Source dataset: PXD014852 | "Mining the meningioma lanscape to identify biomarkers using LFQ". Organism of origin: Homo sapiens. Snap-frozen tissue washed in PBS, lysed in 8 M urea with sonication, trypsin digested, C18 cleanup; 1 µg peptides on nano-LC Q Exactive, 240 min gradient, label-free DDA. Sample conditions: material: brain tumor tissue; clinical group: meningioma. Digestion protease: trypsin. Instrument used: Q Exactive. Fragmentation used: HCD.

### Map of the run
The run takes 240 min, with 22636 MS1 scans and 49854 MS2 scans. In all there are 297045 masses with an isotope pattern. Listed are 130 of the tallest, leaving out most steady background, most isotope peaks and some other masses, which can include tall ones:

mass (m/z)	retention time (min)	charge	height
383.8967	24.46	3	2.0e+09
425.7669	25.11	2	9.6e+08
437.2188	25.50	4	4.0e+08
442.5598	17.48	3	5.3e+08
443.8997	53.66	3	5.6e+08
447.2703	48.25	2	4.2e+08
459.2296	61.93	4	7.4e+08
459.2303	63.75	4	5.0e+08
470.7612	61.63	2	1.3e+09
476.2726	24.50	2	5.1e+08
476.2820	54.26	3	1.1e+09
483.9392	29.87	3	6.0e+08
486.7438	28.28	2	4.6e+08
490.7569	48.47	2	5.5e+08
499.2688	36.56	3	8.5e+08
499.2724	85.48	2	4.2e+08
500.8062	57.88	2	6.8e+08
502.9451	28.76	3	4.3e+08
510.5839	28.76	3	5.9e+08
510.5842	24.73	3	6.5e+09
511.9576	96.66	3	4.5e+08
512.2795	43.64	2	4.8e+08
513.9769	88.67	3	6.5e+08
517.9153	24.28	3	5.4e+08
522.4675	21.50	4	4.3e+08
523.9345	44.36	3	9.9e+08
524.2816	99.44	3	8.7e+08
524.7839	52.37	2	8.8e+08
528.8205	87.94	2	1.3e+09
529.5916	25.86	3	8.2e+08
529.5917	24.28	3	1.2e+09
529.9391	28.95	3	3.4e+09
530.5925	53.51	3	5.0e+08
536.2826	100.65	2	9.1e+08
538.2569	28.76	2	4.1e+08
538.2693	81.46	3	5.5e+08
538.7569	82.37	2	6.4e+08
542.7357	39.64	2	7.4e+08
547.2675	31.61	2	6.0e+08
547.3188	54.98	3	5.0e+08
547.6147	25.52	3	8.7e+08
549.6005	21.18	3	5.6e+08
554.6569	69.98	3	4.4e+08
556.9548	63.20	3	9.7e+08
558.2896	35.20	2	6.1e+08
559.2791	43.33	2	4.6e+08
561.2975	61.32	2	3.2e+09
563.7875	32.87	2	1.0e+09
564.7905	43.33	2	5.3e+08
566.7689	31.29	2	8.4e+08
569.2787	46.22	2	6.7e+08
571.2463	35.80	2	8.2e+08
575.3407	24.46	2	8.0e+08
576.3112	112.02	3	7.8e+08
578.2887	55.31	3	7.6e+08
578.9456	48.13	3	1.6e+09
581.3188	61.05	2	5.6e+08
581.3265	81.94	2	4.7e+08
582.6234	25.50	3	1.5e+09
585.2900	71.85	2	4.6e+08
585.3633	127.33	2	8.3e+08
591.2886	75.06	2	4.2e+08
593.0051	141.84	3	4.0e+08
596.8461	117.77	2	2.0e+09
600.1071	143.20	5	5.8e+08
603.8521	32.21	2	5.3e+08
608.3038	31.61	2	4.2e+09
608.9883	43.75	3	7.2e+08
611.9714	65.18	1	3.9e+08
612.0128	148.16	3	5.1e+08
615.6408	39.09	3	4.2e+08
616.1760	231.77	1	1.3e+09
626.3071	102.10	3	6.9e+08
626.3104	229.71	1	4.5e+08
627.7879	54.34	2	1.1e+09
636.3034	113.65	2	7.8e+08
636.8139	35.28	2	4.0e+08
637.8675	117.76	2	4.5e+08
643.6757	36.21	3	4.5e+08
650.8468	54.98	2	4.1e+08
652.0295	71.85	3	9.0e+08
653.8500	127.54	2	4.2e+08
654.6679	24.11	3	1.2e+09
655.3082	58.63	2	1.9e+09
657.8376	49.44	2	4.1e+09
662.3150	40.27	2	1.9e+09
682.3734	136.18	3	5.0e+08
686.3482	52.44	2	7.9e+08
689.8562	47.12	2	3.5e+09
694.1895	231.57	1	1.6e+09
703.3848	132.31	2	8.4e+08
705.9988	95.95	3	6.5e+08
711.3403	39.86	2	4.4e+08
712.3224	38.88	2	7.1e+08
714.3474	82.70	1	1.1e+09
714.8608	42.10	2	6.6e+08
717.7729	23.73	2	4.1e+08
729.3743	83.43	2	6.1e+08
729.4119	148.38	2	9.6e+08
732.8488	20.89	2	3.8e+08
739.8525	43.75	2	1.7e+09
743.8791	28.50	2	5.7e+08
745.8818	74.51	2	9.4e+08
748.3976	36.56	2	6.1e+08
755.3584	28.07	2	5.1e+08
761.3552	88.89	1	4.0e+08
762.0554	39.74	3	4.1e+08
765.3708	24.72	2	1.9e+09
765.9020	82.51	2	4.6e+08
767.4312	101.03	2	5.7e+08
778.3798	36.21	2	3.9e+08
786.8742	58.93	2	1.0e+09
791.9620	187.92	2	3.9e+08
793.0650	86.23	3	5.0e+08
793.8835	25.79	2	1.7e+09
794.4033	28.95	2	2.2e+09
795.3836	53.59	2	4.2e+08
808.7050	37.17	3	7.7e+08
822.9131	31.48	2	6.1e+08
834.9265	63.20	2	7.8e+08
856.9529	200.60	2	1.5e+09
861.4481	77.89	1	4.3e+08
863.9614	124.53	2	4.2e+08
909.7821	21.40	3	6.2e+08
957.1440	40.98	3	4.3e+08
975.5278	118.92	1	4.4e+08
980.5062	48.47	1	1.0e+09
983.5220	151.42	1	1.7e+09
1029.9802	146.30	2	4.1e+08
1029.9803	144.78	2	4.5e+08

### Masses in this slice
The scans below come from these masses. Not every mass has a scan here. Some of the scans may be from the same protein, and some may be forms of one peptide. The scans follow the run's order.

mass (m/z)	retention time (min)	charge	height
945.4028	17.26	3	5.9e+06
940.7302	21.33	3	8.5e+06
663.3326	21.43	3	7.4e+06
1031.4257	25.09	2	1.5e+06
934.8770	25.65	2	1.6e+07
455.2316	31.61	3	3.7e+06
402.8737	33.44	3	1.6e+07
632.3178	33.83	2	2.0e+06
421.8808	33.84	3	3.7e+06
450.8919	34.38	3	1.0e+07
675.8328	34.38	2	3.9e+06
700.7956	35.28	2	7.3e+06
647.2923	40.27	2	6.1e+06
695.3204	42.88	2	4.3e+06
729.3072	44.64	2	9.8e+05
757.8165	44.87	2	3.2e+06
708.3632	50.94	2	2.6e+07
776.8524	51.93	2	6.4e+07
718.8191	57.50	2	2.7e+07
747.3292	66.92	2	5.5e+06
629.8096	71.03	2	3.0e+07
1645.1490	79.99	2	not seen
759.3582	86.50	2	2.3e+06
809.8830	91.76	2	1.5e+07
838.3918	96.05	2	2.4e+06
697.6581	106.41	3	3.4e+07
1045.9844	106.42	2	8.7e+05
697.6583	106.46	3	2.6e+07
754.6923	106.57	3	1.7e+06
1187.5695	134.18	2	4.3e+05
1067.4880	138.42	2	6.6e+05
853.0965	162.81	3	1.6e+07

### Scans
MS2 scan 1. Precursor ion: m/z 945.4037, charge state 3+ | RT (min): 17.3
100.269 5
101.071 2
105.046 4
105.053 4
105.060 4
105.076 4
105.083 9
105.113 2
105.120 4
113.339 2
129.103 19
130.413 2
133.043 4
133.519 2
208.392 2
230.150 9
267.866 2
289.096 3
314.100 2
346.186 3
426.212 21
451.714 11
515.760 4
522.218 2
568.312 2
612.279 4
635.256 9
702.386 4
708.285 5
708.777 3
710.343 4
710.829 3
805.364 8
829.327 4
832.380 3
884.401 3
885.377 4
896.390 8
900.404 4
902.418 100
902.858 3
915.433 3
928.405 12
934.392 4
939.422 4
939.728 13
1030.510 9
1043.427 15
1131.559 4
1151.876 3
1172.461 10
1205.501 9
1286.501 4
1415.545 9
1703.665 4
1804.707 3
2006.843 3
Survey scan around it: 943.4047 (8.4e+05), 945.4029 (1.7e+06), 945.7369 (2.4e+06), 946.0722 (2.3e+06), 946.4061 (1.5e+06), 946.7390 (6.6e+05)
Peak assignments:
mz,ion
346.186,y3 +NGR
635.256,y5 +C(+57.02)E
805.364,y7 +GI
902.418,y8 +P
451.714,y8^2+
1030.510,y9 +K
515.760,y9^2+
1131.559,y10 +T
896.390,y15^2+
426.212,b3 +(+57.02)-RPD
612.279,b5 +GE
829.327,b7 +GC(+57.02)
928.405,b8 +V
1043.427,b9 +D
522.218,b9^2+
1172.461,b10 +E
1286.501,b11 +N
1415.545,b12 +E
708.285,b12^2+
1703.665,b14 +C(+57.02)Q
1804.707,b15 +T
902.858,b15^2+
884.401,y8-18
885.377,y8-17
900.404,a8
939.728,precursor-17^3+
230.150,int(TK)
289.096,int(C(+57.02)Q)
101.071,Imm-Q
133.043,Imm-C(cam)
Candidate: (+57.02)-RPDGEGC(+57.02)VDENEC(+57.02)QTKPGIC(+57.02)ENGR [0.55] / RPD(+57.02)GEGC(+57.02)VDENEC(+57.02)QTKPGIC(+57.02)ENGR [0.05] / anything else [0.40]
These differ only in where the modification sits.
Source protein: Fibrillin-1 (FBN1, P35555), if the peptide is right

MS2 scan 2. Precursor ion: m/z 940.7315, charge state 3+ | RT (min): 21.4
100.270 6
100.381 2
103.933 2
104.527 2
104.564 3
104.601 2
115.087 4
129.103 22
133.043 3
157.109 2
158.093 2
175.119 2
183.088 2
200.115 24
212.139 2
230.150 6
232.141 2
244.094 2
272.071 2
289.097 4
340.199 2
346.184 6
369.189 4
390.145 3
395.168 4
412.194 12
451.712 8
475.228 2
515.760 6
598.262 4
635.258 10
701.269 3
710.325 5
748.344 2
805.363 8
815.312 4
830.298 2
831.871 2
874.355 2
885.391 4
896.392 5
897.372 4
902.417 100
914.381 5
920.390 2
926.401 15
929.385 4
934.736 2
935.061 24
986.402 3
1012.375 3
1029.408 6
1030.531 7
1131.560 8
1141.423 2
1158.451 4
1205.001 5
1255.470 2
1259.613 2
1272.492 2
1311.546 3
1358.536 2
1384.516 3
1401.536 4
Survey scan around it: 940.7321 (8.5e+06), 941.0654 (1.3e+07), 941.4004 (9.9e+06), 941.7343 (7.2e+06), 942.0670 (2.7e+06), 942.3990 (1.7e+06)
Peak assignments:
mz,ion
175.119,y1 +R
232.141,y2 +G
346.184,y3 +N
475.228,y4 +E
635.258,y5 +C(+57.02)
748.344,y6 +I
805.363,y7 +G
902.417,y8 +P
451.712,y8^2+
515.760,y9^2+ +K
1131.560,y10 +T
1259.613,y11 +Q
710.325,y12^2+ +C(+57.02)
831.871,y14^2+ +NE
896.392,y15^2+ +E
1205.001,y21^2+
200.115,b1 +(+43.01)-R
412.194,b3 +PD
598.262,b5 +GE
815.312,b7 +GC(+57.02)
914.381,b8 +V
1029.408,b9 +D
1158.451,b10 +E
1272.492,b11 +N
1401.536,b12 +E
701.269,b12^2+
157.109,y1-18
158.093,y1-17
885.391,y8-17
395.168,b3-17
1012.375,b9-17
1141.423,b10-17
1255.470,b11-17
1384.516,b12-17
934.736,precursor-18^3+
935.061,precursor-17^3+
212.139,int(TK-18)
230.150,int(TK)
244.094,int(EN)
289.097,int(C(+57.02)Q)
390.145,int(C(+57.02)QT)
133.043,Imm-C(cam)
Candidate: (+43.01)-RPDGEGC(+57.02)VDENEC(+57.02)QTKPGIC(+57.02)ENGR [0.90]
Source protein: Fibrillin-1 (FBN1, P35555)

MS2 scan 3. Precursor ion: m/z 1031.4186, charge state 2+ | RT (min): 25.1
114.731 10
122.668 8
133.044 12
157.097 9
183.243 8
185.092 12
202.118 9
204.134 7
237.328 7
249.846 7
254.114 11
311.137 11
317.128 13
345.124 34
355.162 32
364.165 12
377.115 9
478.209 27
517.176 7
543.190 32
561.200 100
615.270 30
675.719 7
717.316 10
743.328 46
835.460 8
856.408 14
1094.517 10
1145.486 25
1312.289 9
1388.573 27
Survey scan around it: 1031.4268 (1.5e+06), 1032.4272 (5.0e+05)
Peak assignments:
mz,ion
204.134,y2 +GK
364.165,y3 +C(+57.02)
478.209,y4 +N
615.270,y5 +H
743.328,y7 +GA
856.408,y8 +I
1145.486,y10 +C(+57.02)E
1388.573,y12 +NE
185.092,b2 +(+26.02)-TG
345.124,b3 +C(+57.02)
561.200,b5 +TD
543.190,b5-18
157.097,a2
317.128,a3
377.115,int(C(+57.02)TD)
133.044,Imm-C(cam)
Candidate: (+26.02)-TGC(+57.02)TDINEC(+57.02)EIGAHNC(+57.02)GK [0.90]
Source protein: Fibrillin-1 (FBN1, P35555)

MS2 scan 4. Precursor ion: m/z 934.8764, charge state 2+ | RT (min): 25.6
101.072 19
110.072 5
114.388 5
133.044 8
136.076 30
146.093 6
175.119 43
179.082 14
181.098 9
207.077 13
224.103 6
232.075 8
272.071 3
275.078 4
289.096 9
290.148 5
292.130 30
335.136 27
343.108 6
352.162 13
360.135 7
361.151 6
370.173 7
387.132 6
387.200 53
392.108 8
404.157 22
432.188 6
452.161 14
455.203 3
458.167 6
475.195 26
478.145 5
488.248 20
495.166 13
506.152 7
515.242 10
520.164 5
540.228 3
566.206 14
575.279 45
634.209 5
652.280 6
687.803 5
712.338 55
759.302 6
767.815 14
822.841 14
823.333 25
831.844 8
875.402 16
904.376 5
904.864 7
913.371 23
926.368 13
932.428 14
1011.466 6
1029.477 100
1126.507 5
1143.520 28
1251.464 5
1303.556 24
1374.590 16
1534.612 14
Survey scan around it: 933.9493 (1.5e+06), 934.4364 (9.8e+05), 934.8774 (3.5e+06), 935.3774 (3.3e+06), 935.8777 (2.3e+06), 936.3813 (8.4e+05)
Peak assignments:
mz,ion
175.119,y1 +R
290.148,y2 +D
387.200,y3 +P
488.248,y4 +T
575.279,y5 +S
712.338,y6 +H
875.402,y7 +Y
932.428,y8 +G
1029.477,y9 +P
515.242,y9^2+
1143.520,y10 +N
1303.556,y11 +C(+57.02)
652.280,y11^2+
1374.590,y12 +A
687.803,y12^2+
1534.612,y13 +C(+57.02)
767.815,y13^2+
831.844,y14^2+ +Q
207.077,b1 +(+43.01)-Y
335.136,b2 +Q
495.166,b3 +C(+57.02)
566.206,b4 +A
370.173,y3-17
1011.466,y9-18
759.302,y13-17^2+
822.841,y14-18^2+
823.333,y14-17^2+
478.145,b3-17
179.082,a1
926.368,precursor-17^2+
232.075,int(C(+57.02)A)
289.096,int(QC(+57.02))
360.135,int(QC(+57.02)A)
392.108,int(C(+57.02)AC(+57.02))
432.188,int(NPGY)
455.203,int(PGYH)
506.152,int(C(+57.02)AC(+57.02)N)
520.164,int(QC(+57.02)AC(+57.02))
101.072,Imm-Q
110.072,Imm-H
133.044,Imm-C(cam)
136.076,Imm-Y
Candidate: (+43.01)-YQC(+57.02)AC(+57.02)NPGYHSTPDR [0.90]
Source protein: Fibrillin-1 (FBN1, P35555)

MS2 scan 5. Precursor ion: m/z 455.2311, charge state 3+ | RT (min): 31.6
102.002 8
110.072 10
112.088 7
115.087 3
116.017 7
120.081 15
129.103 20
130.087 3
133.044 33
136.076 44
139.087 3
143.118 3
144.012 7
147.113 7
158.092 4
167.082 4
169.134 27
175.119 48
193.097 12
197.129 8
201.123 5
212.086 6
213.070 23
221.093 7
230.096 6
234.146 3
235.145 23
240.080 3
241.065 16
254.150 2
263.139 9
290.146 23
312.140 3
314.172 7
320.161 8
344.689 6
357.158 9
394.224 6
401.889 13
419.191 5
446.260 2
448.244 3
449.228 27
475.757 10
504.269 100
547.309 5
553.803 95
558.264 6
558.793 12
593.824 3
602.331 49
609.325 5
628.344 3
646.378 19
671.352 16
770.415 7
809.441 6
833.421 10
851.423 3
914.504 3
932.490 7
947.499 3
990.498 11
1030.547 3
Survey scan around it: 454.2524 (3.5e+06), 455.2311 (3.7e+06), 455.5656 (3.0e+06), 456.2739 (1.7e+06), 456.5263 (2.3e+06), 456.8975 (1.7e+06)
Peak assignments:
mz,ion
175.119,y1 +R
290.146,y2 +D
419.191,y3 +E
344.689,y5^2+ +LR
394.224,y6^2+ +V
475.757,y7^2+ +Y
504.269,y8^2+ +G
553.803,y9^2+ +V
602.331,y10^2+ +P
401.889,y10^3+
357.158,b3 +C(+57.02)PV
158.092,y1-17
558.264,y4-17
671.352,y5-17
770.415,y6-17
932.490,y7-18
990.498,y8-17
593.824,y10-17^2+
240.080,b2-18
133.044,a1
230.096,a2
449.228,precursor-18^3+
169.134,int(PV-28)
193.097,int(GY-28)
197.129,int(PV)
221.093,int(GY)
235.145,int(YV-28)
254.150,int(PVG)
263.139,int(YV)
320.161,int(VGY)
112.088,Imm-R-17
136.076,Imm-Y
Candidate: C(+57.02)PVGYVLREDR [0.99]
Source protein: Fibrillin-1 (FBN1, P35555)

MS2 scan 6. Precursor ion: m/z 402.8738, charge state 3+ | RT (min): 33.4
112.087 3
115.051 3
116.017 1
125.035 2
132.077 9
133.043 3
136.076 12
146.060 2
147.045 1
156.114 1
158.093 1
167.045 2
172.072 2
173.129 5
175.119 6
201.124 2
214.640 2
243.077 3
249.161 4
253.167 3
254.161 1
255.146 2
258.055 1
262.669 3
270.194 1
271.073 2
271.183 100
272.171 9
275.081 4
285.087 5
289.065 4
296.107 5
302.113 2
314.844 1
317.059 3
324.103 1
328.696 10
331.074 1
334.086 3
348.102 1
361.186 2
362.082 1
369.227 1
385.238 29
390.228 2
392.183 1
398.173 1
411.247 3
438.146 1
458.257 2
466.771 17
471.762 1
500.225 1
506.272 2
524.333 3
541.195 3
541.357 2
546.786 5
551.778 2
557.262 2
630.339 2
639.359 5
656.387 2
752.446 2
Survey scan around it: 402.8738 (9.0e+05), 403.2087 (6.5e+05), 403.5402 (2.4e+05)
Peak assignments:
mz,ion
175.119,y1 +R
272.171,y2 +P
214.640,y3^2+ +R
541.357,y4 +I
271.183,y4^2+
656.387,y5 +D
328.696,y5^2+
385.238,y6^2+ +L
466.771,y7^2+ +Y
546.786,y8^2+ +C(+57.02)
275.081,b2 +NC(+57.02)
438.146,b3 +Y
158.093,y1-17
254.161,y2-18
255.146,y2-17
411.247,y3-17
524.333,y4-17
262.669,y4-17^2+
639.359,y5-17
752.446,y6-17
458.257,y7-17^2+
258.055,b2-17
270.194,int(IR)
296.107,int(C(+57.02)Y-28)
324.103,int(C(+57.02)Y)
392.183,int(YLD)
112.087,Imm-R-17
133.043,Imm-C(cam)
136.076,Imm-Y
Candidate: NC(+57.02)YLDIRPR [0.99]
Source protein: Fibrillin-1 (FBN1, P35555)

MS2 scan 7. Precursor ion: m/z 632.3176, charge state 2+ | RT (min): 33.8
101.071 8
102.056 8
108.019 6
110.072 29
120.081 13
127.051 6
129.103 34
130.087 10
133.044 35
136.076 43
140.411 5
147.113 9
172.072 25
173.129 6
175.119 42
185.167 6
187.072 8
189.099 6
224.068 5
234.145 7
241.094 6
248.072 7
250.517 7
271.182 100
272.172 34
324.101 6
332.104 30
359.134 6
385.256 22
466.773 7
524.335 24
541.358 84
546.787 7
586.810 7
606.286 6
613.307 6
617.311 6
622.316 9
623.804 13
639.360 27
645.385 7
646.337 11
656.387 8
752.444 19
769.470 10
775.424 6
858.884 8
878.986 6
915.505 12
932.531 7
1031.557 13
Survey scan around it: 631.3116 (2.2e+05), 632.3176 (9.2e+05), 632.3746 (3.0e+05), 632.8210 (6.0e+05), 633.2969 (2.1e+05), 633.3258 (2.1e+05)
Against scan 6, this peptide measures about 57.02 Da heavier. Shared peaks include scan 6's y1, y2, y4, y5, y7^2+ and y8^2+. Shifted by that mass: scan 6's b2 to 332.104 (b3 here).
Peak assignments:
mz,ion
175.119,y1 +R
272.172,y2 +P
541.358,y4 +IR
656.387,y5 +D
769.470,y6 +L
932.531,y7 +Y
466.773,y7^2+
546.787,y8^2+ +C(+57.02)
172.072,b2 +GN
332.104,b3 +C(+57.02)
524.335,y4-17
639.360,y5-17
752.444,y6-17
915.505,y7-17
623.804,precursor-17^2+
324.101,int(C(+57.02)Y)
133.044,Imm-C(cam)
136.076,Imm-Y
Candidate: GNC(+57.02)YLDIRPR [0.99]
Source protein: Fibrillin-1 (FBN1, P35555)

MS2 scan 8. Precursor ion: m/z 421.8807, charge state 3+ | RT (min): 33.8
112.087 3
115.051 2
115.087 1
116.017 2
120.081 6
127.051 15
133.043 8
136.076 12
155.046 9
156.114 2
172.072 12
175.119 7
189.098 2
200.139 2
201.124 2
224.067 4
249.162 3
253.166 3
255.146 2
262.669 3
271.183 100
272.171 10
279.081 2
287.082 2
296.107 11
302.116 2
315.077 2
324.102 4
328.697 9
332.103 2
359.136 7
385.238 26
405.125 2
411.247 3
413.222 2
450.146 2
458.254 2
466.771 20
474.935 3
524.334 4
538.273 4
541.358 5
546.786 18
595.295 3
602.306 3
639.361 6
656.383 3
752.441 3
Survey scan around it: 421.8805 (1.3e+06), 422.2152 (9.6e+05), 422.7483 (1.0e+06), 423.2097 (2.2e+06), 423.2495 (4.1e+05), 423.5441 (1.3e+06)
The same neutral mass as scan 7, in a different charge state and at about the same time. Shared peaks include that scan's b2, b3, y1, y2, y4, y5, y7^2+ and y8^2+.
Peak assignments:
mz,ion
175.119,y1 +R
272.171,y2 +P
541.358,y4 +IR
271.183,y4^2+
656.383,y5 +D
328.697,y5^2+
385.238,y6^2+ +L
466.771,y7^2+ +Y
546.786,y8^2+ +C(+57.02)
172.072,b2 +GN
332.103,b3 +C(+57.02)
255.146,y2-17
411.247,y3-17
524.334,y4-17
262.669,y4-17^2+
639.361,y5-17
752.441,y6-17
458.254,y7-17^2+
538.273,y8-17^2+
595.295,y9-17^2+
155.046,b2-17
315.077,b3-17
296.107,int(C(+57.02)Y-28)
324.102,int(C(+57.02)Y)
112.087,Imm-R-17
133.043,Imm-C(cam)
136.076,Imm-Y
Candidate: GNC(+57.02)YLDIRPR [0.99]
Source protein: Fibrillin-1 (FBN1, P35555)

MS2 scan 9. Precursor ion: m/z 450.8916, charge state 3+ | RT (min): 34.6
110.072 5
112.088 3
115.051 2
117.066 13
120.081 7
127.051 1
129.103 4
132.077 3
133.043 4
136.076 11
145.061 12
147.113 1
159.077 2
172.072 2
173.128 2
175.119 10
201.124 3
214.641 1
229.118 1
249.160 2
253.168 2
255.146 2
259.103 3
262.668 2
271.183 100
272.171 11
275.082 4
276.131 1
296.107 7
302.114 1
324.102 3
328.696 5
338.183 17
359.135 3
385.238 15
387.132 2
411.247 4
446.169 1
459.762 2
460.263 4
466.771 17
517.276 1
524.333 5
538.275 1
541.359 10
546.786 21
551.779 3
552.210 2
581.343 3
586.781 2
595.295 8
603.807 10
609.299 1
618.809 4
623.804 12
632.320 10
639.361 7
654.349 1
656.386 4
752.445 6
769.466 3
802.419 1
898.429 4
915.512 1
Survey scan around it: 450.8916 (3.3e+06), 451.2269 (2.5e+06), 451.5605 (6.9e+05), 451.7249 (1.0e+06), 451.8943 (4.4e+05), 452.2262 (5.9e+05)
Compared with scan 7, this peptide measures about 87.03 Da heavier. Recurring here: that scan's y1, y2, y4, y5, y6, y7^2+ and y8^2+. Moved by the same mass: that scan's b2 to 259.103 (b3 here).
Peak assignments:
mz,ion
175.119,y1 +R
272.171,y2 +P
214.641,y3^2+ +R
541.359,y4 +I
271.183,y4^2+
656.386,y5 +D
328.696,y5^2+
769.466,y6 +L
385.238,y6^2+
466.771,y7^2+ +Y
546.786,y8^2+ +C(+57.02)
603.807,y9^2+ +N
632.320,y10^2+ +G
145.061,b2 +SG
259.103,b3 +N
255.146,y2-17
411.247,y3-17
524.333,y4-17
262.668,y4-17^2+
639.361,y5-17
752.445,y6-17
915.512,y7-17
538.275,y8-17^2+
595.295,y9-17^2+
623.804,y10-17^2+
127.051,b2-18
117.066,a2
172.072,int(GN)
201.124,int(LD-28)
229.118,int(LD)
275.082,int(NC(+57.02))
296.107,int(C(+57.02)Y-28)
324.102,int(C(+57.02)Y)
552.210,int(C(+57.02)YLD)
112.088,Imm-R-17
133.043,Imm-C(cam)
136.076,Imm-Y
Candidate: SGNC(+57.02)YLDIRPR [0.99]
Source protein: Fibrillin-1 (FBN1, P35555)

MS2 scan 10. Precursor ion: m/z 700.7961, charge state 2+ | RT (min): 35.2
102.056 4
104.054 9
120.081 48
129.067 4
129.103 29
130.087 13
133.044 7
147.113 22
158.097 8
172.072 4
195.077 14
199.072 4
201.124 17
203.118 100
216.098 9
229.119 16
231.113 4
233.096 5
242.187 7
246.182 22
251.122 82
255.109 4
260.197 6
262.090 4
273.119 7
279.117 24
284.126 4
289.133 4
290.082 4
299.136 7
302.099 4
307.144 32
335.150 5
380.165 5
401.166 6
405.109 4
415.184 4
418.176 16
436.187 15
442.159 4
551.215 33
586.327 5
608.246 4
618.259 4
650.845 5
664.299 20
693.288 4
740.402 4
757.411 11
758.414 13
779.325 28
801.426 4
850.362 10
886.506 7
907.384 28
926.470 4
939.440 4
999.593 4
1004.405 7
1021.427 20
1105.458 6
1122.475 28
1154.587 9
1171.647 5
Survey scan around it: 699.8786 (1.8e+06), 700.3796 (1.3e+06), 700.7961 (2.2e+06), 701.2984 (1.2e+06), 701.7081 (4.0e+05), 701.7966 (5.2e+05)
Peak assignments:
mz,ion
147.113,y1 +K
307.144,y2 +C(+57.02)
436.187,y3 +E
551.215,y4 +D
664.299,y5 +I
779.325,y6 +D
907.384,y8 +GA
1021.427,y9 +N
1122.475,y10 +T
279.117,b2 +FM
380.165,b3 +T
129.103,y1-18
130.087,y1-17
289.133,y2-18
418.176,y3-18
1004.405,y9-17
1105.458,y10-17
618.259,y11-18^2+
251.122,a2
129.067,int(GA)
172.072,int(NG)
201.124,int(DI-28)
216.098,int(TN)
229.119,int(DI)
233.096,int(MT)
255.109,int(TNG-18)
273.119,int(TNG)
290.082,int(EC(+57.02))
405.109,int(DEC(+57.02))
415.184,int(ADID)
102.056,Imm-E
104.054,Imm-M
120.081,Imm-F
133.044,Imm-C(cam)
Candidate: FMTNGADIDEC(+57.02)K [0.99]
Source protein: Fibrillin-1 (FBN1, P35555)

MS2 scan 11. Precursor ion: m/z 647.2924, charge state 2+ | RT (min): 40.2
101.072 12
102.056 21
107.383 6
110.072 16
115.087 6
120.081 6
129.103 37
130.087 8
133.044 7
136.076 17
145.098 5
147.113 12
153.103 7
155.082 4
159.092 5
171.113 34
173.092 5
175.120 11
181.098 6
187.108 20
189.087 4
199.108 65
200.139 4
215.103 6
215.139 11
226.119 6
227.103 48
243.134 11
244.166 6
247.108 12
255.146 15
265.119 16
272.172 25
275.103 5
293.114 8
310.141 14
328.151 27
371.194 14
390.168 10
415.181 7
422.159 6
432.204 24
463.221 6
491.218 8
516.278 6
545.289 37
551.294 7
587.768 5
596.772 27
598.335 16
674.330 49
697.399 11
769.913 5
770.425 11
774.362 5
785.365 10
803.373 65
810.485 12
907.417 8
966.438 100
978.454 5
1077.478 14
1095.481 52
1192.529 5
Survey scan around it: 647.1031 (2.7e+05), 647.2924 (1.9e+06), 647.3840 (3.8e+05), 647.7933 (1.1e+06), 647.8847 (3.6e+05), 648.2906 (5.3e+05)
Peak assignments:
mz,ion
175.120,y1 +R
272.172,y2 +P
432.204,y3 +C(+57.02)
545.289,y4 +L
674.330,y5 +E
803.373,y6 +E
966.438,y7 +Y
1095.481,y8 +E
1192.529,y9 +P
596.772,y9^2+
199.108,b2 +TP
328.151,b3 +E
491.218,b4 +Y
255.146,y2-17
415.181,y3-17
785.365,y6-18
1077.478,y8-18
587.768,y9-18^2+
181.098,b2-18
310.141,b3-18
171.113,a2
463.221,a4
215.139,int(EL-28)
227.103,int(PE)
243.134,int(EL)
265.119,int(EY-28)
275.103,int(EY-18)
293.114,int(EY)
390.168,int(PEY)
422.159,int(EYE)
102.056,Imm-E
133.044,Imm-C(cam)
136.076,Imm-Y
Candidate: TPEYEELC(+57.02)PR [0.99]
Source protein: Fibrillin-1 (FBN1, P35555)

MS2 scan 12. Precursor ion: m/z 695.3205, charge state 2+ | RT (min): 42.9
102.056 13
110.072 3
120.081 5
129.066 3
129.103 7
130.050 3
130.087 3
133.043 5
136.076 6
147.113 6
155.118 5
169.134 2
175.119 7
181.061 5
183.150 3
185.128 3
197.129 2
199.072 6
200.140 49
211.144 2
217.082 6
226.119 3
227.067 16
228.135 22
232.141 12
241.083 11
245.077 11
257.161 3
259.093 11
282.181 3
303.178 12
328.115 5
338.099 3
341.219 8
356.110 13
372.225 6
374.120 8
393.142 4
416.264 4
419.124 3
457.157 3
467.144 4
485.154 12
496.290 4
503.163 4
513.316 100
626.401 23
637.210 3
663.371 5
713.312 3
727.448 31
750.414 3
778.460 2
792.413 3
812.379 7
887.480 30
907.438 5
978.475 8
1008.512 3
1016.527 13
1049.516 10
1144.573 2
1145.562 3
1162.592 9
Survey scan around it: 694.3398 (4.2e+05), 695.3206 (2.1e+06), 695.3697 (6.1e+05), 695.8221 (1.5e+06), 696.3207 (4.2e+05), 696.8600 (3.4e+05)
Peak assignments:
mz,ion
175.119,y1 +R
232.141,y2 +G
303.178,y3 +A
416.264,y4 +I
513.316,y5 +P
626.401,y6 +L
727.448,y7 +T
887.480,y8 +C(+57.02)
1016.527,y9 +E
1145.562,y10 +E
245.077,b2 +ED
374.120,b3 +E
503.163,b4 +E
496.290,y5-17
227.067,b2-18
356.110,b3-18
485.154,b4-18
102.056,a1
217.082,a2
129.066,int(AG)
183.150,int(LP-28)
185.128,int(IA)
211.144,int(LP)
241.083,int(EE-18)
259.093,int(EE)
282.181,int(PIA)
419.124,int(EEC(+57.02))
133.043,Imm-C(cam)
Candidate: EDEEC(+57.02)TLPIAGR [0.99]
Source protein: Fibrillin-1 (FBN1, P35555)

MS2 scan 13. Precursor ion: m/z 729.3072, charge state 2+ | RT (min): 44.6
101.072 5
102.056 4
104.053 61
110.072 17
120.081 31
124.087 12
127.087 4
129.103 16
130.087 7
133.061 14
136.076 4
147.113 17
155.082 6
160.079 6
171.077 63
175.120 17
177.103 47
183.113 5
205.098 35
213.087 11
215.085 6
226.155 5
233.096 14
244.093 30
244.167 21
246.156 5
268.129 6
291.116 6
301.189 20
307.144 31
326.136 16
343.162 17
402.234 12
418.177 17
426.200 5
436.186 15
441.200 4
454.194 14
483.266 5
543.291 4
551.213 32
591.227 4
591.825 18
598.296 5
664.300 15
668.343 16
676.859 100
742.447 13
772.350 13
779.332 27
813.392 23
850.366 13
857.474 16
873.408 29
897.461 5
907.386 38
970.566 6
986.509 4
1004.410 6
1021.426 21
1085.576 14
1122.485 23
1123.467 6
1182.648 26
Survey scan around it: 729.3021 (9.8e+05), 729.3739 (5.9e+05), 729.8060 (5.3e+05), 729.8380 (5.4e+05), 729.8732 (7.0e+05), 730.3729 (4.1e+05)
Compared with scan 10, the neutral mass is about 57.02 Da heavier. Shared peaks include scan 10's y1, y2, y3, y4, y5, y6, y9 and y10.
Peak assignments:
mz,ion
147.113,y1 +K
307.144,y2 +C(+57.02)
436.186,y3 +E
551.213,y4 +D
664.300,y5 +I
779.332,y6 +D
850.366,y7 +A
454.194,y8^2+ +G
1021.426,y9 +N
1122.485,y10 +T
205.098,b2 +GF
907.386,b9
129.103,y1-18
130.087,y1-17
418.177,y3-18
591.227,b6-17
1004.410,b10-18
177.103,a2
215.085,int(MT-18)
233.096,int(MT)
244.093,int(GAD)
102.056,Imm-E
104.053,Imm-M
120.081,Imm-F
Candidate: GFMTNGADIDEC(+57.02)K [0.99]
Source protein: Fibrillin-1 (FBN1, P35555)

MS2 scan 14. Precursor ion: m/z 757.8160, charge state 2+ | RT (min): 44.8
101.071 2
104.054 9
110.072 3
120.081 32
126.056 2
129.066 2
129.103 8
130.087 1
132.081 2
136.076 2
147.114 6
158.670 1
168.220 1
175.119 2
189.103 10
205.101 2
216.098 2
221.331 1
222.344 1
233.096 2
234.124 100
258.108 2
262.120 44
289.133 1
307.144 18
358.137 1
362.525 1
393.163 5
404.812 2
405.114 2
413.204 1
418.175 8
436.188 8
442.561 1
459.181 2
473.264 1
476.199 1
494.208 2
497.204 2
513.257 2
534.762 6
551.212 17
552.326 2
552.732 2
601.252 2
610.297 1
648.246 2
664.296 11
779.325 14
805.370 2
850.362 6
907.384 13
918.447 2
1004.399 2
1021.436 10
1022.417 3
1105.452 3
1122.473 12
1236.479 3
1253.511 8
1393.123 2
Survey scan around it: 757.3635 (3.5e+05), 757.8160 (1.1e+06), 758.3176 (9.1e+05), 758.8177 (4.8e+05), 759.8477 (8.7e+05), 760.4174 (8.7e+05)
Relative to scan 13, this peptide measures about 57.02 Da heavier. The peaks in common include that scan's y2, y3, y4, y5, y6, y7, y9 and y10. Moved by the same mass: scan 13's b2 to 262.120.
Peak assignments:
mz,ion
147.114,y1 +K
307.144,y2 +C(+57.02)
436.188,y3 +E
551.212,y4 +D
664.296,y5 +I
779.325,y6 +D
850.362,y7 +A
907.384,y8 +G
1021.436,y9 +N
1122.473,y10 +T
1253.511,y11 +M
262.120,b2 +(+57.02)-GF
393.163,b3 +M
494.208,b4 +T
129.103,y1-18
130.087,y1-17
289.133,y2-18
418.175,y3-18
1004.399,y9-17
1105.452,y10-17
552.732,y10-18^2+
1236.479,y11-17
476.199,b4-18
648.246,b6-17
234.124,a2
101.071,int(GA-28)
129.066,int(GA)
205.101,int(MT-28)
216.098,int(TN)
233.096,int(MT)
358.137,int(NGAD)
104.054,Imm-M
120.081,Imm-F
Candidate: (+57.02)-GFMTNGADIDEC(+57.02)K [0.70] / anything else [0.30]
Source protein: Fibrillin-1 (FBN1, P35555), if the peptide is right

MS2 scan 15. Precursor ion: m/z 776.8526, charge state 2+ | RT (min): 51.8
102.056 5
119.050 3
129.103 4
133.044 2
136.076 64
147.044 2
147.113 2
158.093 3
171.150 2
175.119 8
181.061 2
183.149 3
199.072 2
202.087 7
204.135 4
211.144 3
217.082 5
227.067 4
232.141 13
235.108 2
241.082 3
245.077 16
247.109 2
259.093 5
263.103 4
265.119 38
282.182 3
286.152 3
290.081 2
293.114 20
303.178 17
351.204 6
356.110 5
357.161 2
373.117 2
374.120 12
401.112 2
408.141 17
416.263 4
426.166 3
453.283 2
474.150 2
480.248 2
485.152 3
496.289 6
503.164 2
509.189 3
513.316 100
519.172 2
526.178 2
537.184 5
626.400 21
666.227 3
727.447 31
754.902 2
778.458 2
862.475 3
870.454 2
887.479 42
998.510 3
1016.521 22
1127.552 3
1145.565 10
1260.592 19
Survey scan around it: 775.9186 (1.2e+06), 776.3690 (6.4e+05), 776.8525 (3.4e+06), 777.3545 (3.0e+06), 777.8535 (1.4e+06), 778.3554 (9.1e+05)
Compared with scan 12, the neutral mass is about 163.06 Da heavier. The peaks in common include scan 12's y3, y4, y5, y6, y7, y8, y9 and y10. Shifted by that mass: that scan's b2 to 408.141 (b3 here), b3 to 537.184 (b4 here), b4 to 666.227 (b5 here).
Peak assignments:
mz,ion
175.119,y1 +R
232.141,y2 +G
303.178,y3 +A
416.263,y4 +I
513.316,y5 +P
626.400,y6 +L
727.447,y7 +T
887.479,y8 +C(+57.02)
1016.521,y9 +E
1145.565,y10 +E
1260.592,y11 +D
293.114,b2 +YE
408.141,b3 +D
537.184,b4 +E
666.227,b5 +E
158.093,y1-17
286.152,y3-17
496.289,y5-17
870.454,y8-17
998.510,y9-18
1127.552,y10-18
519.172,b4-18
265.119,a2
509.189,a4
183.149,int(LP-28)
211.144,int(LP)
217.082,int(ED-28)
227.067,int(ED-18)
241.082,int(EE-18)
245.077,int(ED)
259.093,int(EE)
282.182,int(PIA)
290.081,int(EC(+57.02))
356.110,int(EDE-18)
374.120,int(EDE)
503.164,int(EDEE)
102.056,Imm-E
133.044,Imm-C(cam)
136.076,Imm-Y
Candidate: YEDEEC(+57.02)TLPIAGR [0.99]
Source protein: Fibrillin-1 (FBN1, P35555)

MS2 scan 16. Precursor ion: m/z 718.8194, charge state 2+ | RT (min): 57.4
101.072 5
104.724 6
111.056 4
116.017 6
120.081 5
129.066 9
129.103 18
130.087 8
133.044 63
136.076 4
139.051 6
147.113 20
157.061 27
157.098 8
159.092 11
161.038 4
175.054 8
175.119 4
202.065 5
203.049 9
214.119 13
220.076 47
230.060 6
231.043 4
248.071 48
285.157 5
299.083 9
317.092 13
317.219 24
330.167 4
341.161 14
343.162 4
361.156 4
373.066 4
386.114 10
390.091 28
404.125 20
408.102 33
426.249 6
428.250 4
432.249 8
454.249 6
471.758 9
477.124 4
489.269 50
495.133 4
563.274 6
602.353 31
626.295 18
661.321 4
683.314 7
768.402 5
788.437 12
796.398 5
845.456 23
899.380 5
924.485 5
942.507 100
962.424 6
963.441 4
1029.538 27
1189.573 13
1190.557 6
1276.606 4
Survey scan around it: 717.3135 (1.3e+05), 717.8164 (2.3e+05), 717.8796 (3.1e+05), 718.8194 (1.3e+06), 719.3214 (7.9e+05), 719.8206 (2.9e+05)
Peak assignments:
mz,ion
147.113,y1 +K
317.219,y3 +GI
432.249,y4 +D
489.269,y5 +G
602.353,y6 +I
788.437,y7 +W
845.456,y8 +G
942.507,y9 +P
471.758,y9^2+
1029.538,y10 +S
1189.573,y11 +C(+57.02)
1276.606,y12 +S
248.071,b2 +C(+57.02)S
408.102,b3 +C(+57.02)
495.133,b4 +S
129.103,y1-18
130.087,y1-17
230.060,b2-18
390.091,b3-18
477.124,b4-18
133.044,a1
220.076,a2
341.161,int(PGW)
343.162,int(IGDG)
454.249,int(PGWI)
626.295,int(PGWIGD)
159.092,Imm-W
Candidate: C(+57.02)SC(+57.02)SPGWIGDGIK [0.99]
Source protein: Fibrillin-1 (FBN1, P35555)

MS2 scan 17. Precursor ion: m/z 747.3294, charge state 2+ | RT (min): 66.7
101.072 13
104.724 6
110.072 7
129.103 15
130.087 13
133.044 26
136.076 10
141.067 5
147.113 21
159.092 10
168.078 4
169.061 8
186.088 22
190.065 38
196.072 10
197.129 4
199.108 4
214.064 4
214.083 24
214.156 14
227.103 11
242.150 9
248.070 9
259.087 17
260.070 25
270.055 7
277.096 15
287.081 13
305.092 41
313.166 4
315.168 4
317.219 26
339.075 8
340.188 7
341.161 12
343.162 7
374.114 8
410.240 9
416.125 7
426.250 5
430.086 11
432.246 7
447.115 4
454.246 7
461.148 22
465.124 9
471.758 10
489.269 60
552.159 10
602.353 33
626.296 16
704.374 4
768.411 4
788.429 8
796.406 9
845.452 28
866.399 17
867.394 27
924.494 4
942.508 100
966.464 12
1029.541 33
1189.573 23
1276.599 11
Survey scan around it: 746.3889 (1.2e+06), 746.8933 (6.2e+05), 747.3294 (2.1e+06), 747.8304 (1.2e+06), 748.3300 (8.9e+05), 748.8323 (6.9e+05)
Relative to scan 16, this peptide measures about 57.02 Da heavier. Recurring here: that scan's y6, y7, y8, y9, y9^2+, y10, y11 and y12. Shifted by that mass: scan 16's b2 to 305.092, b3 to 465.124, b4 to 552.159.
Peak assignments:
mz,ion
147.113,y1 +K
317.219,y3 +GI
432.246,y4 +D
489.269,y5 +G
602.353,y6 +I
788.429,y7 +W
845.452,y8 +G
942.508,y9 +P
471.758,y9^2+
1029.541,y10 +S
1189.573,y11 +C(+57.02)
1276.599,y12 +S
305.092,b2 +(+57.02)-C(+57.02)S
465.124,b3 +C(+57.02)
552.159,b4 +S
129.103,y1-18
130.087,y1-17
924.494,y9-18
287.081,b2-18
447.115,b3-18
190.065,a1
277.096,a2
248.070,int(SC(+57.02))
341.161,int(PGW)
343.162,int(IGDG)
454.246,int(PGWI)
626.296,int(PGWIGD)
133.044,Imm-C(cam)
159.092,Imm-W
Candidate: (+57.02)-C(+57.02)SC(+57.02)SPGWIGDGIK [0.90]
Source protein: Fibrillin-1 (FBN1, P35555)

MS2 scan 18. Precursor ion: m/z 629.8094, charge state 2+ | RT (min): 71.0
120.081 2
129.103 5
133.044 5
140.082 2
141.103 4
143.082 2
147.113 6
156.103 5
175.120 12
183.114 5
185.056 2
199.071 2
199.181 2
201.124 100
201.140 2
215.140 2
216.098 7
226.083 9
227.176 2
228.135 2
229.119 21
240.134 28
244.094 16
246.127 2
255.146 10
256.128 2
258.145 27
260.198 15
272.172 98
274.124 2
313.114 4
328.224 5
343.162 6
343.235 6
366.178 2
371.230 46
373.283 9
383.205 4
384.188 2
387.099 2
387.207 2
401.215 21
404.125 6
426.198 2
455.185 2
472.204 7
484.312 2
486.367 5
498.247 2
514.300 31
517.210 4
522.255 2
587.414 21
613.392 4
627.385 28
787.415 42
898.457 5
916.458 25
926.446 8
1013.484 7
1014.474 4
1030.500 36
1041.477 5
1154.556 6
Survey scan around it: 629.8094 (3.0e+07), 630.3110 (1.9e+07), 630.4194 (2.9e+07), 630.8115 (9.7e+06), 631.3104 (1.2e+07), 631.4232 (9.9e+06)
Peak assignments:
mz,ion
175.120,y1 +R
272.172,y2 +P
401.215,y3 +E
514.300,y4 +L
627.385,y5 +L
787.415,y6 +C(+57.02)
916.458,y7 +E
1030.500,y8 +N
229.119,b2 +DI
343.162,b3 +N
472.204,b4 +E
255.146,y2-17
383.205,y3-18
384.188,y3-17
1013.484,y8-17
201.124,a2
199.181,int(LL-28)
216.098,int(NE-28)
226.083,int(NE-18)
227.176,int(LL)
228.135,int(IN)
244.094,int(NE)
246.127,int(C(+57.02)L-28)
274.124,int(C(+57.02)L)
387.207,int(C(+57.02)LL)
404.125,int(NEC(+57.02))
517.210,int(INEC(+57.02))
133.044,Imm-C(cam)
Candidate: DINEC(+57.02)LLEPR [0.99]
Source protein: Fibrillin-1 (FBN1, P35555)

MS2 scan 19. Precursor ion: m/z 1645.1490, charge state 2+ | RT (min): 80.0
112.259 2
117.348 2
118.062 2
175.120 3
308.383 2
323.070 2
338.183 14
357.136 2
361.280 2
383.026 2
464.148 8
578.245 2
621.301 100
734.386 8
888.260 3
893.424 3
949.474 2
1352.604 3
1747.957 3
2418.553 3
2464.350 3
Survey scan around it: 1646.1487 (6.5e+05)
Peak assignments:
mz,ion
175.120,y1 +R
338.183,y2 +Y
621.301,y5 +PGE
734.386,y6 +I
949.474,y8 +TN
464.148,b4
Candidate: SC(+57.02)TDIDEC(+57.02)EDNPNIC(+57.02)DGGQC(+57.02)TNIPGEYR [0.60] / anything else [0.40]
Source protein: Fibrillin-1 (FBN1, P35555), if the peptide is right

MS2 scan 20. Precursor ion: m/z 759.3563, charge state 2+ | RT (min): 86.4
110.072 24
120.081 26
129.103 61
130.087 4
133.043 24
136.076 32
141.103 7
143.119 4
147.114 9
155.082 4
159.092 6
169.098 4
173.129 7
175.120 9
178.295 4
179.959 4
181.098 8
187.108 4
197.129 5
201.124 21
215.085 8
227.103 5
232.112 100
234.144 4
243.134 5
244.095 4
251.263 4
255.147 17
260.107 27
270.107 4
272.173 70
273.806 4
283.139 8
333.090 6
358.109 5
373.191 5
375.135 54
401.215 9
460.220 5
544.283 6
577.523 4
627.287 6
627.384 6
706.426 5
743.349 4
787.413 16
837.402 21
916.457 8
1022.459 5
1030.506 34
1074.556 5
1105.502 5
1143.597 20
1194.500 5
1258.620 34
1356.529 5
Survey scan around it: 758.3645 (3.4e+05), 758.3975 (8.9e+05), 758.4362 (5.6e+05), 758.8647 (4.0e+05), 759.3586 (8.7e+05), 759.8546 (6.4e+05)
Relative to scan 18, the neutral mass is about 259.09 Da heavier. Recurring here: scan 18's y1, y2, y3, y5, y6, y7 and y8.
Peak assignments:
mz,ion
175.120,y1 +R
272.173,y2 +P
401.215,y3 +E
627.384,y5 +LL
787.413,y6 +C(+57.02)
916.457,y7 +E
1030.506,y8 +N
1143.597,y9 +I
1258.620,y10 +D
260.107,b2 +C(+57.02)V
375.135,b3 +D
255.147,y2-17
133.043,a1
232.112,a2
227.103,int(EP)
243.134,int(LE)
244.095,int(NE)
Candidate: C(+57.02)VDINEC(+57.02)LLEPR [0.99]
Source protein: Fibrillin-1 (FBN1, P35555)

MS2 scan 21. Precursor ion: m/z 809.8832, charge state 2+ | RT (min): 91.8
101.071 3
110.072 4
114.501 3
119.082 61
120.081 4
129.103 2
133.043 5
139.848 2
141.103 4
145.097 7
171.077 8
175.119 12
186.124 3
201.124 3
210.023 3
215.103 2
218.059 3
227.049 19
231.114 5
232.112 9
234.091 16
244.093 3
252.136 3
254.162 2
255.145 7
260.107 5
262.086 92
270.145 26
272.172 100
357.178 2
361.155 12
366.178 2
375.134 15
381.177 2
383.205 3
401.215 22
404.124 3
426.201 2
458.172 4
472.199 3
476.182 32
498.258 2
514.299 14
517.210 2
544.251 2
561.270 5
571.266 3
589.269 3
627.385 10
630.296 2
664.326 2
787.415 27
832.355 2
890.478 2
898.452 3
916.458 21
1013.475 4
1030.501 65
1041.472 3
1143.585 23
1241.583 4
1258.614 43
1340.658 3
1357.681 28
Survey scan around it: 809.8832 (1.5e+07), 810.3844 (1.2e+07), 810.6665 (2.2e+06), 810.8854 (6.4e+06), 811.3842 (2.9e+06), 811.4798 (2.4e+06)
Against scan 20, the neutral mass is about 101.05 Da heavier. Recurring here: scan 20's y2, y3, y5, y6, y7, y8, y9 and y10. Shifted by that mass: that scan's b2 to 361.155 (b3 here), b3 to 476.182 (b4 here).
Peak assignments:
mz,ion
175.119,y1 +R
272.172,y2 +P
401.215,y3 +E
514.299,y4 +L
627.385,y5 +L
787.415,y6 +C(+57.02)
916.458,y7 +E
1030.501,y8 +N
1143.585,y9 +I
1258.614,y10 +D
1357.681,y11 +V
262.086,b2 +TC(+57.02)
361.155,b3 +V
476.182,b4 +D
589.269,b5 +I
832.355,b7 +NE
254.162,y2-18
255.145,y2-17
383.205,y3-18
898.452,y7-18
1013.475,y8-17
1241.583,y10-17
1340.658,y11-17
458.172,b4-18
234.091,a2
561.270,a5
215.103,int(VD)
232.112,int(C(+57.02)V-28)
244.093,int(NE)
260.107,int(C(+57.02)V)
357.178,int(INE)
375.134,int(C(+57.02)VD)
404.124,int(NEC(+57.02))
517.210,int(INEC(+57.02))
133.043,Imm-C(cam)
Candidate: TC(+57.02)VDINEC(+57.02)LLEPR [0.99]
Source protein: Fibrillin-1 (FBN1, P35555)

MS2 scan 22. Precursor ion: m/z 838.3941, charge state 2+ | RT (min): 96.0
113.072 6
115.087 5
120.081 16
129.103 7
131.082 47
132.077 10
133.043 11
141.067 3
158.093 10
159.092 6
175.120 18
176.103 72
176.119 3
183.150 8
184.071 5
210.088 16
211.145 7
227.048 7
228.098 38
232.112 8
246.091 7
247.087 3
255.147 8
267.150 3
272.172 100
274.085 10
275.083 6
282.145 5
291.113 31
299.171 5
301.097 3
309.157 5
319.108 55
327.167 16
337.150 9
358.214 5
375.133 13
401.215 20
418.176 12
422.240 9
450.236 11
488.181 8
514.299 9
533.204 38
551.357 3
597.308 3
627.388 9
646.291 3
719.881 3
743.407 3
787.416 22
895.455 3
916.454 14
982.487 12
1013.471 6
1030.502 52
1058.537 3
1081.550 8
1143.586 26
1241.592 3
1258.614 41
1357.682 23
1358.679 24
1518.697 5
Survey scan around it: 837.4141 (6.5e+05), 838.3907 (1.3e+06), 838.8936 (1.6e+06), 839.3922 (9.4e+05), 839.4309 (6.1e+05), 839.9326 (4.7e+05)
Against scan 21, the neutral mass is about 57.02 Da heavier. Shared peaks include scan 21's y4, y5, y6, y7, y8, y9, y10 and y11. Shifted by that mass: that scan's b2 to 319.108, b3 to 418.176, b4 to 533.204, b5 to 646.291.
Peak assignments:
mz,ion
175.120,y1 +R
272.172,y2 +P
401.215,y3 +E
514.299,y4 +L
627.388,y5 +L
787.416,y6 +C(+57.02)
916.454,y7 +E
1030.502,y8 +N
1143.586,y9 +I
1258.614,y10 +D
1357.682,y11 +V
319.108,b2 +(+57.02)-TC(+57.02)
418.176,b3 +V
533.204,b4 +D
646.291,b5 +I
158.093,y1-17
255.147,y2-17
1013.471,y8-17
1241.592,y10-17
301.097,b2-18
131.082,a1
291.113,a2
375.133,int(C(+57.02)VD)
133.043,Imm-C(cam)
1358.679,y11 iso1
Candidate: (+57.02)-TC(+57.02)VDINEC(+57.02)LLEPR [0.90]
Source protein: Fibrillin-1 (FBN1, P35555)

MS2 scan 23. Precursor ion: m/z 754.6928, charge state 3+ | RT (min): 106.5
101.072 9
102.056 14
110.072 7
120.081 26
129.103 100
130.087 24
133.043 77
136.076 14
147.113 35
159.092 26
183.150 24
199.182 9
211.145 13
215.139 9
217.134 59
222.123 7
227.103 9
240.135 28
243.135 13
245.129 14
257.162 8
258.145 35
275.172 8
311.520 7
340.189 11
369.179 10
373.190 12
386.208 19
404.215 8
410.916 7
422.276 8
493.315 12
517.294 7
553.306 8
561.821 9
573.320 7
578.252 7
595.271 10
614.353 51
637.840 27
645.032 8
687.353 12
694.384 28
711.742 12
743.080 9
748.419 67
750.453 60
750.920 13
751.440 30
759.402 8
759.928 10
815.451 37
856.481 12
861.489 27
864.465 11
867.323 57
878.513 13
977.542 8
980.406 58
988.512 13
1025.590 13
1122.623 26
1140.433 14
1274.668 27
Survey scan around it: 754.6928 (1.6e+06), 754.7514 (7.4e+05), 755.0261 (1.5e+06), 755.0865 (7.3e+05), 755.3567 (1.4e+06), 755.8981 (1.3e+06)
Peak assignments:
mz,ion
147.113,y1 +K
422.276,y3 +FK
493.315,y4 +A
750.453,y7 +GTV
878.513,y8 +Q
1025.590,y9 +F
561.821,y10^2+ +P
578.252,b5
867.323,b7 +C(+57.02)E
980.406,b8 +I
1140.433,b9 +C(+57.02)
129.103,y1-18
130.087,y1-17
861.489,y8-17
553.306,y10-17^2+
240.135,int(GTV-18)
258.145,int(GTV)
373.190,int(PFQ)
101.072,Imm-Q
102.056,Imm-E
110.072,Imm-H
120.081,Imm-F
133.043,Imm-C(cam)
159.092,Imm-W
Candidate: (+43.01)-GWGPHC(+57.02)EIC(+57.02)PFQGTVAFKK [0.80] / anything else [0.20]
Source protein: Fibrillin-1 (FBN1, P35555), if the peptide is right

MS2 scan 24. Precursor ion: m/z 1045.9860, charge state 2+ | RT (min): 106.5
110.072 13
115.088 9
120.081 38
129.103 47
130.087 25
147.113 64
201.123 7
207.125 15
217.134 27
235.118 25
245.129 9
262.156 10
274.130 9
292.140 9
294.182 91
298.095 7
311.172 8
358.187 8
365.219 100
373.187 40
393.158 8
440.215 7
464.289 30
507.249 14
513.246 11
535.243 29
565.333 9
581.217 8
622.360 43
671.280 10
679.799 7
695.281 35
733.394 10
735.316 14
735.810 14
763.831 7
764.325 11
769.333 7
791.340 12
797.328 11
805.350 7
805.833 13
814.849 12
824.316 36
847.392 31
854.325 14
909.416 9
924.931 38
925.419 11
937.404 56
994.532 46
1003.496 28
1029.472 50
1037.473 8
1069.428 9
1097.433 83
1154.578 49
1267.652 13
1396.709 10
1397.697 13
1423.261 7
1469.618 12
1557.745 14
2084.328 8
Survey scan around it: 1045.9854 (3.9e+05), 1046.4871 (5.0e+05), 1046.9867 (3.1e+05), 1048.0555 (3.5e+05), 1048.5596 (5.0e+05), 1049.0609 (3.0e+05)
Peak assignments:
mz,ion
147.113,y1 +K
294.182,y2 +F
365.219,y3 +A
464.289,y4 +V
565.333,y5 +T
622.360,y6 +G
994.532,y9 +PFQ
1154.578,y10 +C(+57.02)
1267.652,y11 +I
1396.709,y12 +E
847.392,y14^2+ +HC(+57.02)
535.243,b5
695.281,b6 +C(+57.02)
824.316,b7 +E
937.404,b8 +I
1097.433,b9 +C(+57.02)
671.280,b11^2+ +PF
1469.618,b12 +Q
735.316,b12^2+
763.831,b13^2+ +G
129.103,y1-18
130.087,y1-17
733.394,y7-17
805.350,b14-18^2+
805.833,b14-17^2+
507.249,a5
1037.473,precursor-17^2+
201.123,int(TV)
207.125,int(PH-28)
217.134,int(PF-28)
235.118,int(PH)
245.129,int(PF)
292.140,int(GPH)
298.095,int(HC(+57.02))
373.187,int(PFQ)
110.072,Imm-H
120.081,Imm-F
Candidate: GWGPHC(+57.02)EIC(+57.02)PFQGTVAFK [0.99]
Source protein: Fibrillin-1 (FBN1, P35555)

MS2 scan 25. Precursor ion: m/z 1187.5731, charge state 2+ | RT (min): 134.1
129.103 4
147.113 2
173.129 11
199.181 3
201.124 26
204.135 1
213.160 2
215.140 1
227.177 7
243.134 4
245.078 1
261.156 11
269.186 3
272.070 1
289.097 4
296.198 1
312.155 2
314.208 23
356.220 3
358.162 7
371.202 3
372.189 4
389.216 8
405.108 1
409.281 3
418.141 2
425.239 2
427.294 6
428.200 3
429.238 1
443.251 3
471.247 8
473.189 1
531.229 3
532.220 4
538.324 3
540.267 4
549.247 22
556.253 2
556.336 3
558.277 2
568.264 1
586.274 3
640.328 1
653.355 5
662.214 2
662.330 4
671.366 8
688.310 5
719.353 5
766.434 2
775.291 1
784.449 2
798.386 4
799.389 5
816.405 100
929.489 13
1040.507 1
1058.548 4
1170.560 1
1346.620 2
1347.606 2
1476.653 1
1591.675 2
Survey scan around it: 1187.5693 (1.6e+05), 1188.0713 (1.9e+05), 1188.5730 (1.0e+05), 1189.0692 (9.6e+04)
Peak assignments:
mz,ion
147.113,y1 +K
204.135,y2 +G
261.156,y3 +G
389.216,y4 +Q
549.247,y5 +C(+57.02)
662.330,y6 +L
719.353,y7 +G
816.405,y8 +P
929.489,y9 +L
1346.620,y12 +C(+57.02)QE
201.124,b2 +TV
314.208,b3 +I
427.294,b4 +L
556.336,b5 +E
671.366,b6 +D
784.449,b7 +I
129.103,y1-18
371.202,y4-18
372.189,y4-17
532.220,y5-17
296.198,b3-18
409.281,b4-18
538.324,b5-18
653.355,b6-18
766.434,b7-18
173.129,a2
199.181,int(IL-28)
213.160,int(VI)
215.140,int(LE-28)
227.177,int(IL)
243.134,int(LE)
245.078,int(ED)
289.097,int(C(+57.02)Q)
356.220,int(ILE)
358.162,int(LED)
405.108,int(DEC(+57.02))
418.141,int(EC(+57.02)Q)
428.200,int(PGLC(+57.02))
471.247,int(ILED)
473.189,int(EDID)
531.229,int(C(+57.02)QEL)
556.253,int(PGLC(+57.02)Q)
Candidate: TVILEDIDEC(+57.02)QELPGLC(+57.02)QGGK [0.99]
Source protein: Fibrillin-1 (FBN1, P35555)

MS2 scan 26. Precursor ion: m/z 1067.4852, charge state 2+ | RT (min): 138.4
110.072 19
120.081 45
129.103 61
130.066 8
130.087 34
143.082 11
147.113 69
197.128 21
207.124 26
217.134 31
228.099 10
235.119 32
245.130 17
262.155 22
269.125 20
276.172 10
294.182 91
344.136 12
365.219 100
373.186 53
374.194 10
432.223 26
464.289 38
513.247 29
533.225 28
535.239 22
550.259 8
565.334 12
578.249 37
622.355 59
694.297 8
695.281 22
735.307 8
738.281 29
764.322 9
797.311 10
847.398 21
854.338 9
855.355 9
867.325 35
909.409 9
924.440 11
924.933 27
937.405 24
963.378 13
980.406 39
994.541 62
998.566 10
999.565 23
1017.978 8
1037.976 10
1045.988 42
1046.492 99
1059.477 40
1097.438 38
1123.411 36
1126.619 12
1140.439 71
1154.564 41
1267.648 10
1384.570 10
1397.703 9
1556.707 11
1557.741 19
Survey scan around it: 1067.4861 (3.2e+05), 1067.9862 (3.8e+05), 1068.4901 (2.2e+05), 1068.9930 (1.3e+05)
Compared with scan 24, this peptide measures about 43.00 Da heavier. The peaks in common include that scan's y3, y4, y5, y6, y9, y10, y11 and y14^2+. Shifted by that mass: scan 24's b5 to 578.249, b6 to 738.281, b7 to 867.325, b8 to 980.406, b9 to 1140.439.
Peak assignments:
mz,ion
147.113,y1 +K
294.182,y2 +F
365.219,y3 +A
464.289,y4 +V
565.334,y5 +T
622.355,y6 +G
994.541,y9 +PFQ
1154.564,y10 +C(+57.02)
1267.648,y11 +I
847.398,y14^2+ +HC(+57.02)E
924.440,y16^2+ +GP
344.136,b3 +(+43.01)-GWG
578.249,b5 +PH
738.281,b6 +C(+57.02)
867.325,b7 +E
980.406,b8 +I
1140.439,b9 +C(+57.02)
1384.570,b11 +PF
129.103,y1-18
130.087,y1-17
276.172,y2-18
207.124,int(PH-28)
217.134,int(PF-28)
235.119,int(PH)
245.130,int(PF)
373.186,int(PFQ)
797.311,int(PHC(+57.02)EIC(+57.02))
110.072,Imm-H
120.081,Imm-F
Candidate: (+43.01)-GWGPHC(+57.02)EIC(+57.02)PFQGTVAFK [0.85] / anything else [0.15]
Source protein: Fibrillin-1 (FBN1, P35555)

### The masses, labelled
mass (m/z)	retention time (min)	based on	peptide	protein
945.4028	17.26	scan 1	(+57.02)-RPDGEGC(+57.02)VDENEC(+57.02)QTKPGIC(+57.02)ENGR (uncertain)	FBN1, if the peptide is right
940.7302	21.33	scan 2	(+43.01)-RPDGEGC(+57.02)VDENEC(+57.02)QTKPGIC(+57.02)ENGR	FBN1
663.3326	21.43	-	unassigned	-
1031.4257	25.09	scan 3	(+26.02)-TGC(+57.02)TDINEC(+57.02)EIGAHNC(+57.02)GK	FBN1
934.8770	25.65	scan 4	(+43.01)-YQC(+57.02)AC(+57.02)NPGYHSTPDR	FBN1
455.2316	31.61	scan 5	C(+57.02)PVGYVLREDR	FBN1
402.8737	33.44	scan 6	NC(+57.02)YLDIRPR	FBN1
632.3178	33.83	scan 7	GNC(+57.02)YLDIRPR	FBN1
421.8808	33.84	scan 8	GNC(+57.02)YLDIRPR	FBN1
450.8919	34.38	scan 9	SGNC(+57.02)YLDIRPR	FBN1
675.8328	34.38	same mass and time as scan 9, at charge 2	SGNC(+57.02)YLDIRPR	FBN1
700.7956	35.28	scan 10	FMTNGADIDEC(+57.02)K	FBN1
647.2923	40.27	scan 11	TPEYEELC(+57.02)PR	FBN1
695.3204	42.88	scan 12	EDEEC(+57.02)TLPIAGR	FBN1
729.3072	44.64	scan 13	GFMTNGADIDEC(+57.02)K	FBN1
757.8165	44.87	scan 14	(+57.02)-GFMTNGADIDEC(+57.02)K (uncertain)	FBN1, if the peptide is right
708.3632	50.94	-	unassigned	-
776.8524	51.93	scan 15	YEDEEC(+57.02)TLPIAGR	FBN1
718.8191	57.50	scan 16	C(+57.02)SC(+57.02)SPGWIGDGIK	FBN1
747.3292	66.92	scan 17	(+57.02)-C(+57.02)SC(+57.02)SPGWIGDGIK	FBN1
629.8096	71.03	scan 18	DINEC(+57.02)LLEPR	FBN1
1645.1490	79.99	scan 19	SC(+57.02)TDIDEC(+57.02)EDNPNIC(+57.02)DGGQC(+57.02)TNIPGEYR (uncertain)	FBN1, if the peptide is right
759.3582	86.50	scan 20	C(+57.02)VDINEC(+57.02)LLEPR	FBN1
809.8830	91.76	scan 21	TC(+57.02)VDINEC(+57.02)LLEPR	FBN1
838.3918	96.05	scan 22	(+57.02)-TC(+57.02)VDINEC(+57.02)LLEPR	FBN1
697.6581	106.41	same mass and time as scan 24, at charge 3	GWGPHC(+57.02)EIC(+57.02)PFQGTVAFK	FBN1
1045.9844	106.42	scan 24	GWGPHC(+57.02)EIC(+57.02)PFQGTVAFK	FBN1
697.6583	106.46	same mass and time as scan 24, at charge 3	GWGPHC(+57.02)EIC(+57.02)PFQGTVAFK	FBN1
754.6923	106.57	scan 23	(+43.01)-GWGPHC(+57.02)EIC(+57.02)PFQGTVAFKK (uncertain)	FBN1, if the peptide is right
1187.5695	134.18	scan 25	TVILEDIDEC(+57.02)QELPGLC(+57.02)QGGK	FBN1
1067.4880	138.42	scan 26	(+43.01)-GWGPHC(+57.02)EIC(+57.02)PFQGTVAFK	FBN1
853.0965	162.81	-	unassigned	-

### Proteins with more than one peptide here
- Scans 2, 3, 4, 5, 6, 7, 8, 9, 10, 11, 12, 13, 15, 16, 17, 18, 20, 21, 22, 24, 25 and 26: 18 peptides of Fibrillin-1 (FBN1, P35555). These scans cover residues 962-974, 1001-1010, 1178-1192, 1318-1335, 1348-1360, 1531-1541, 1601-1621, 1970-1982, 2232-2242, 2283-2306, 2370-2387 and 2395-2407 of its 2871 residues. Scans 1, 14, 19 and 23 may belong here too.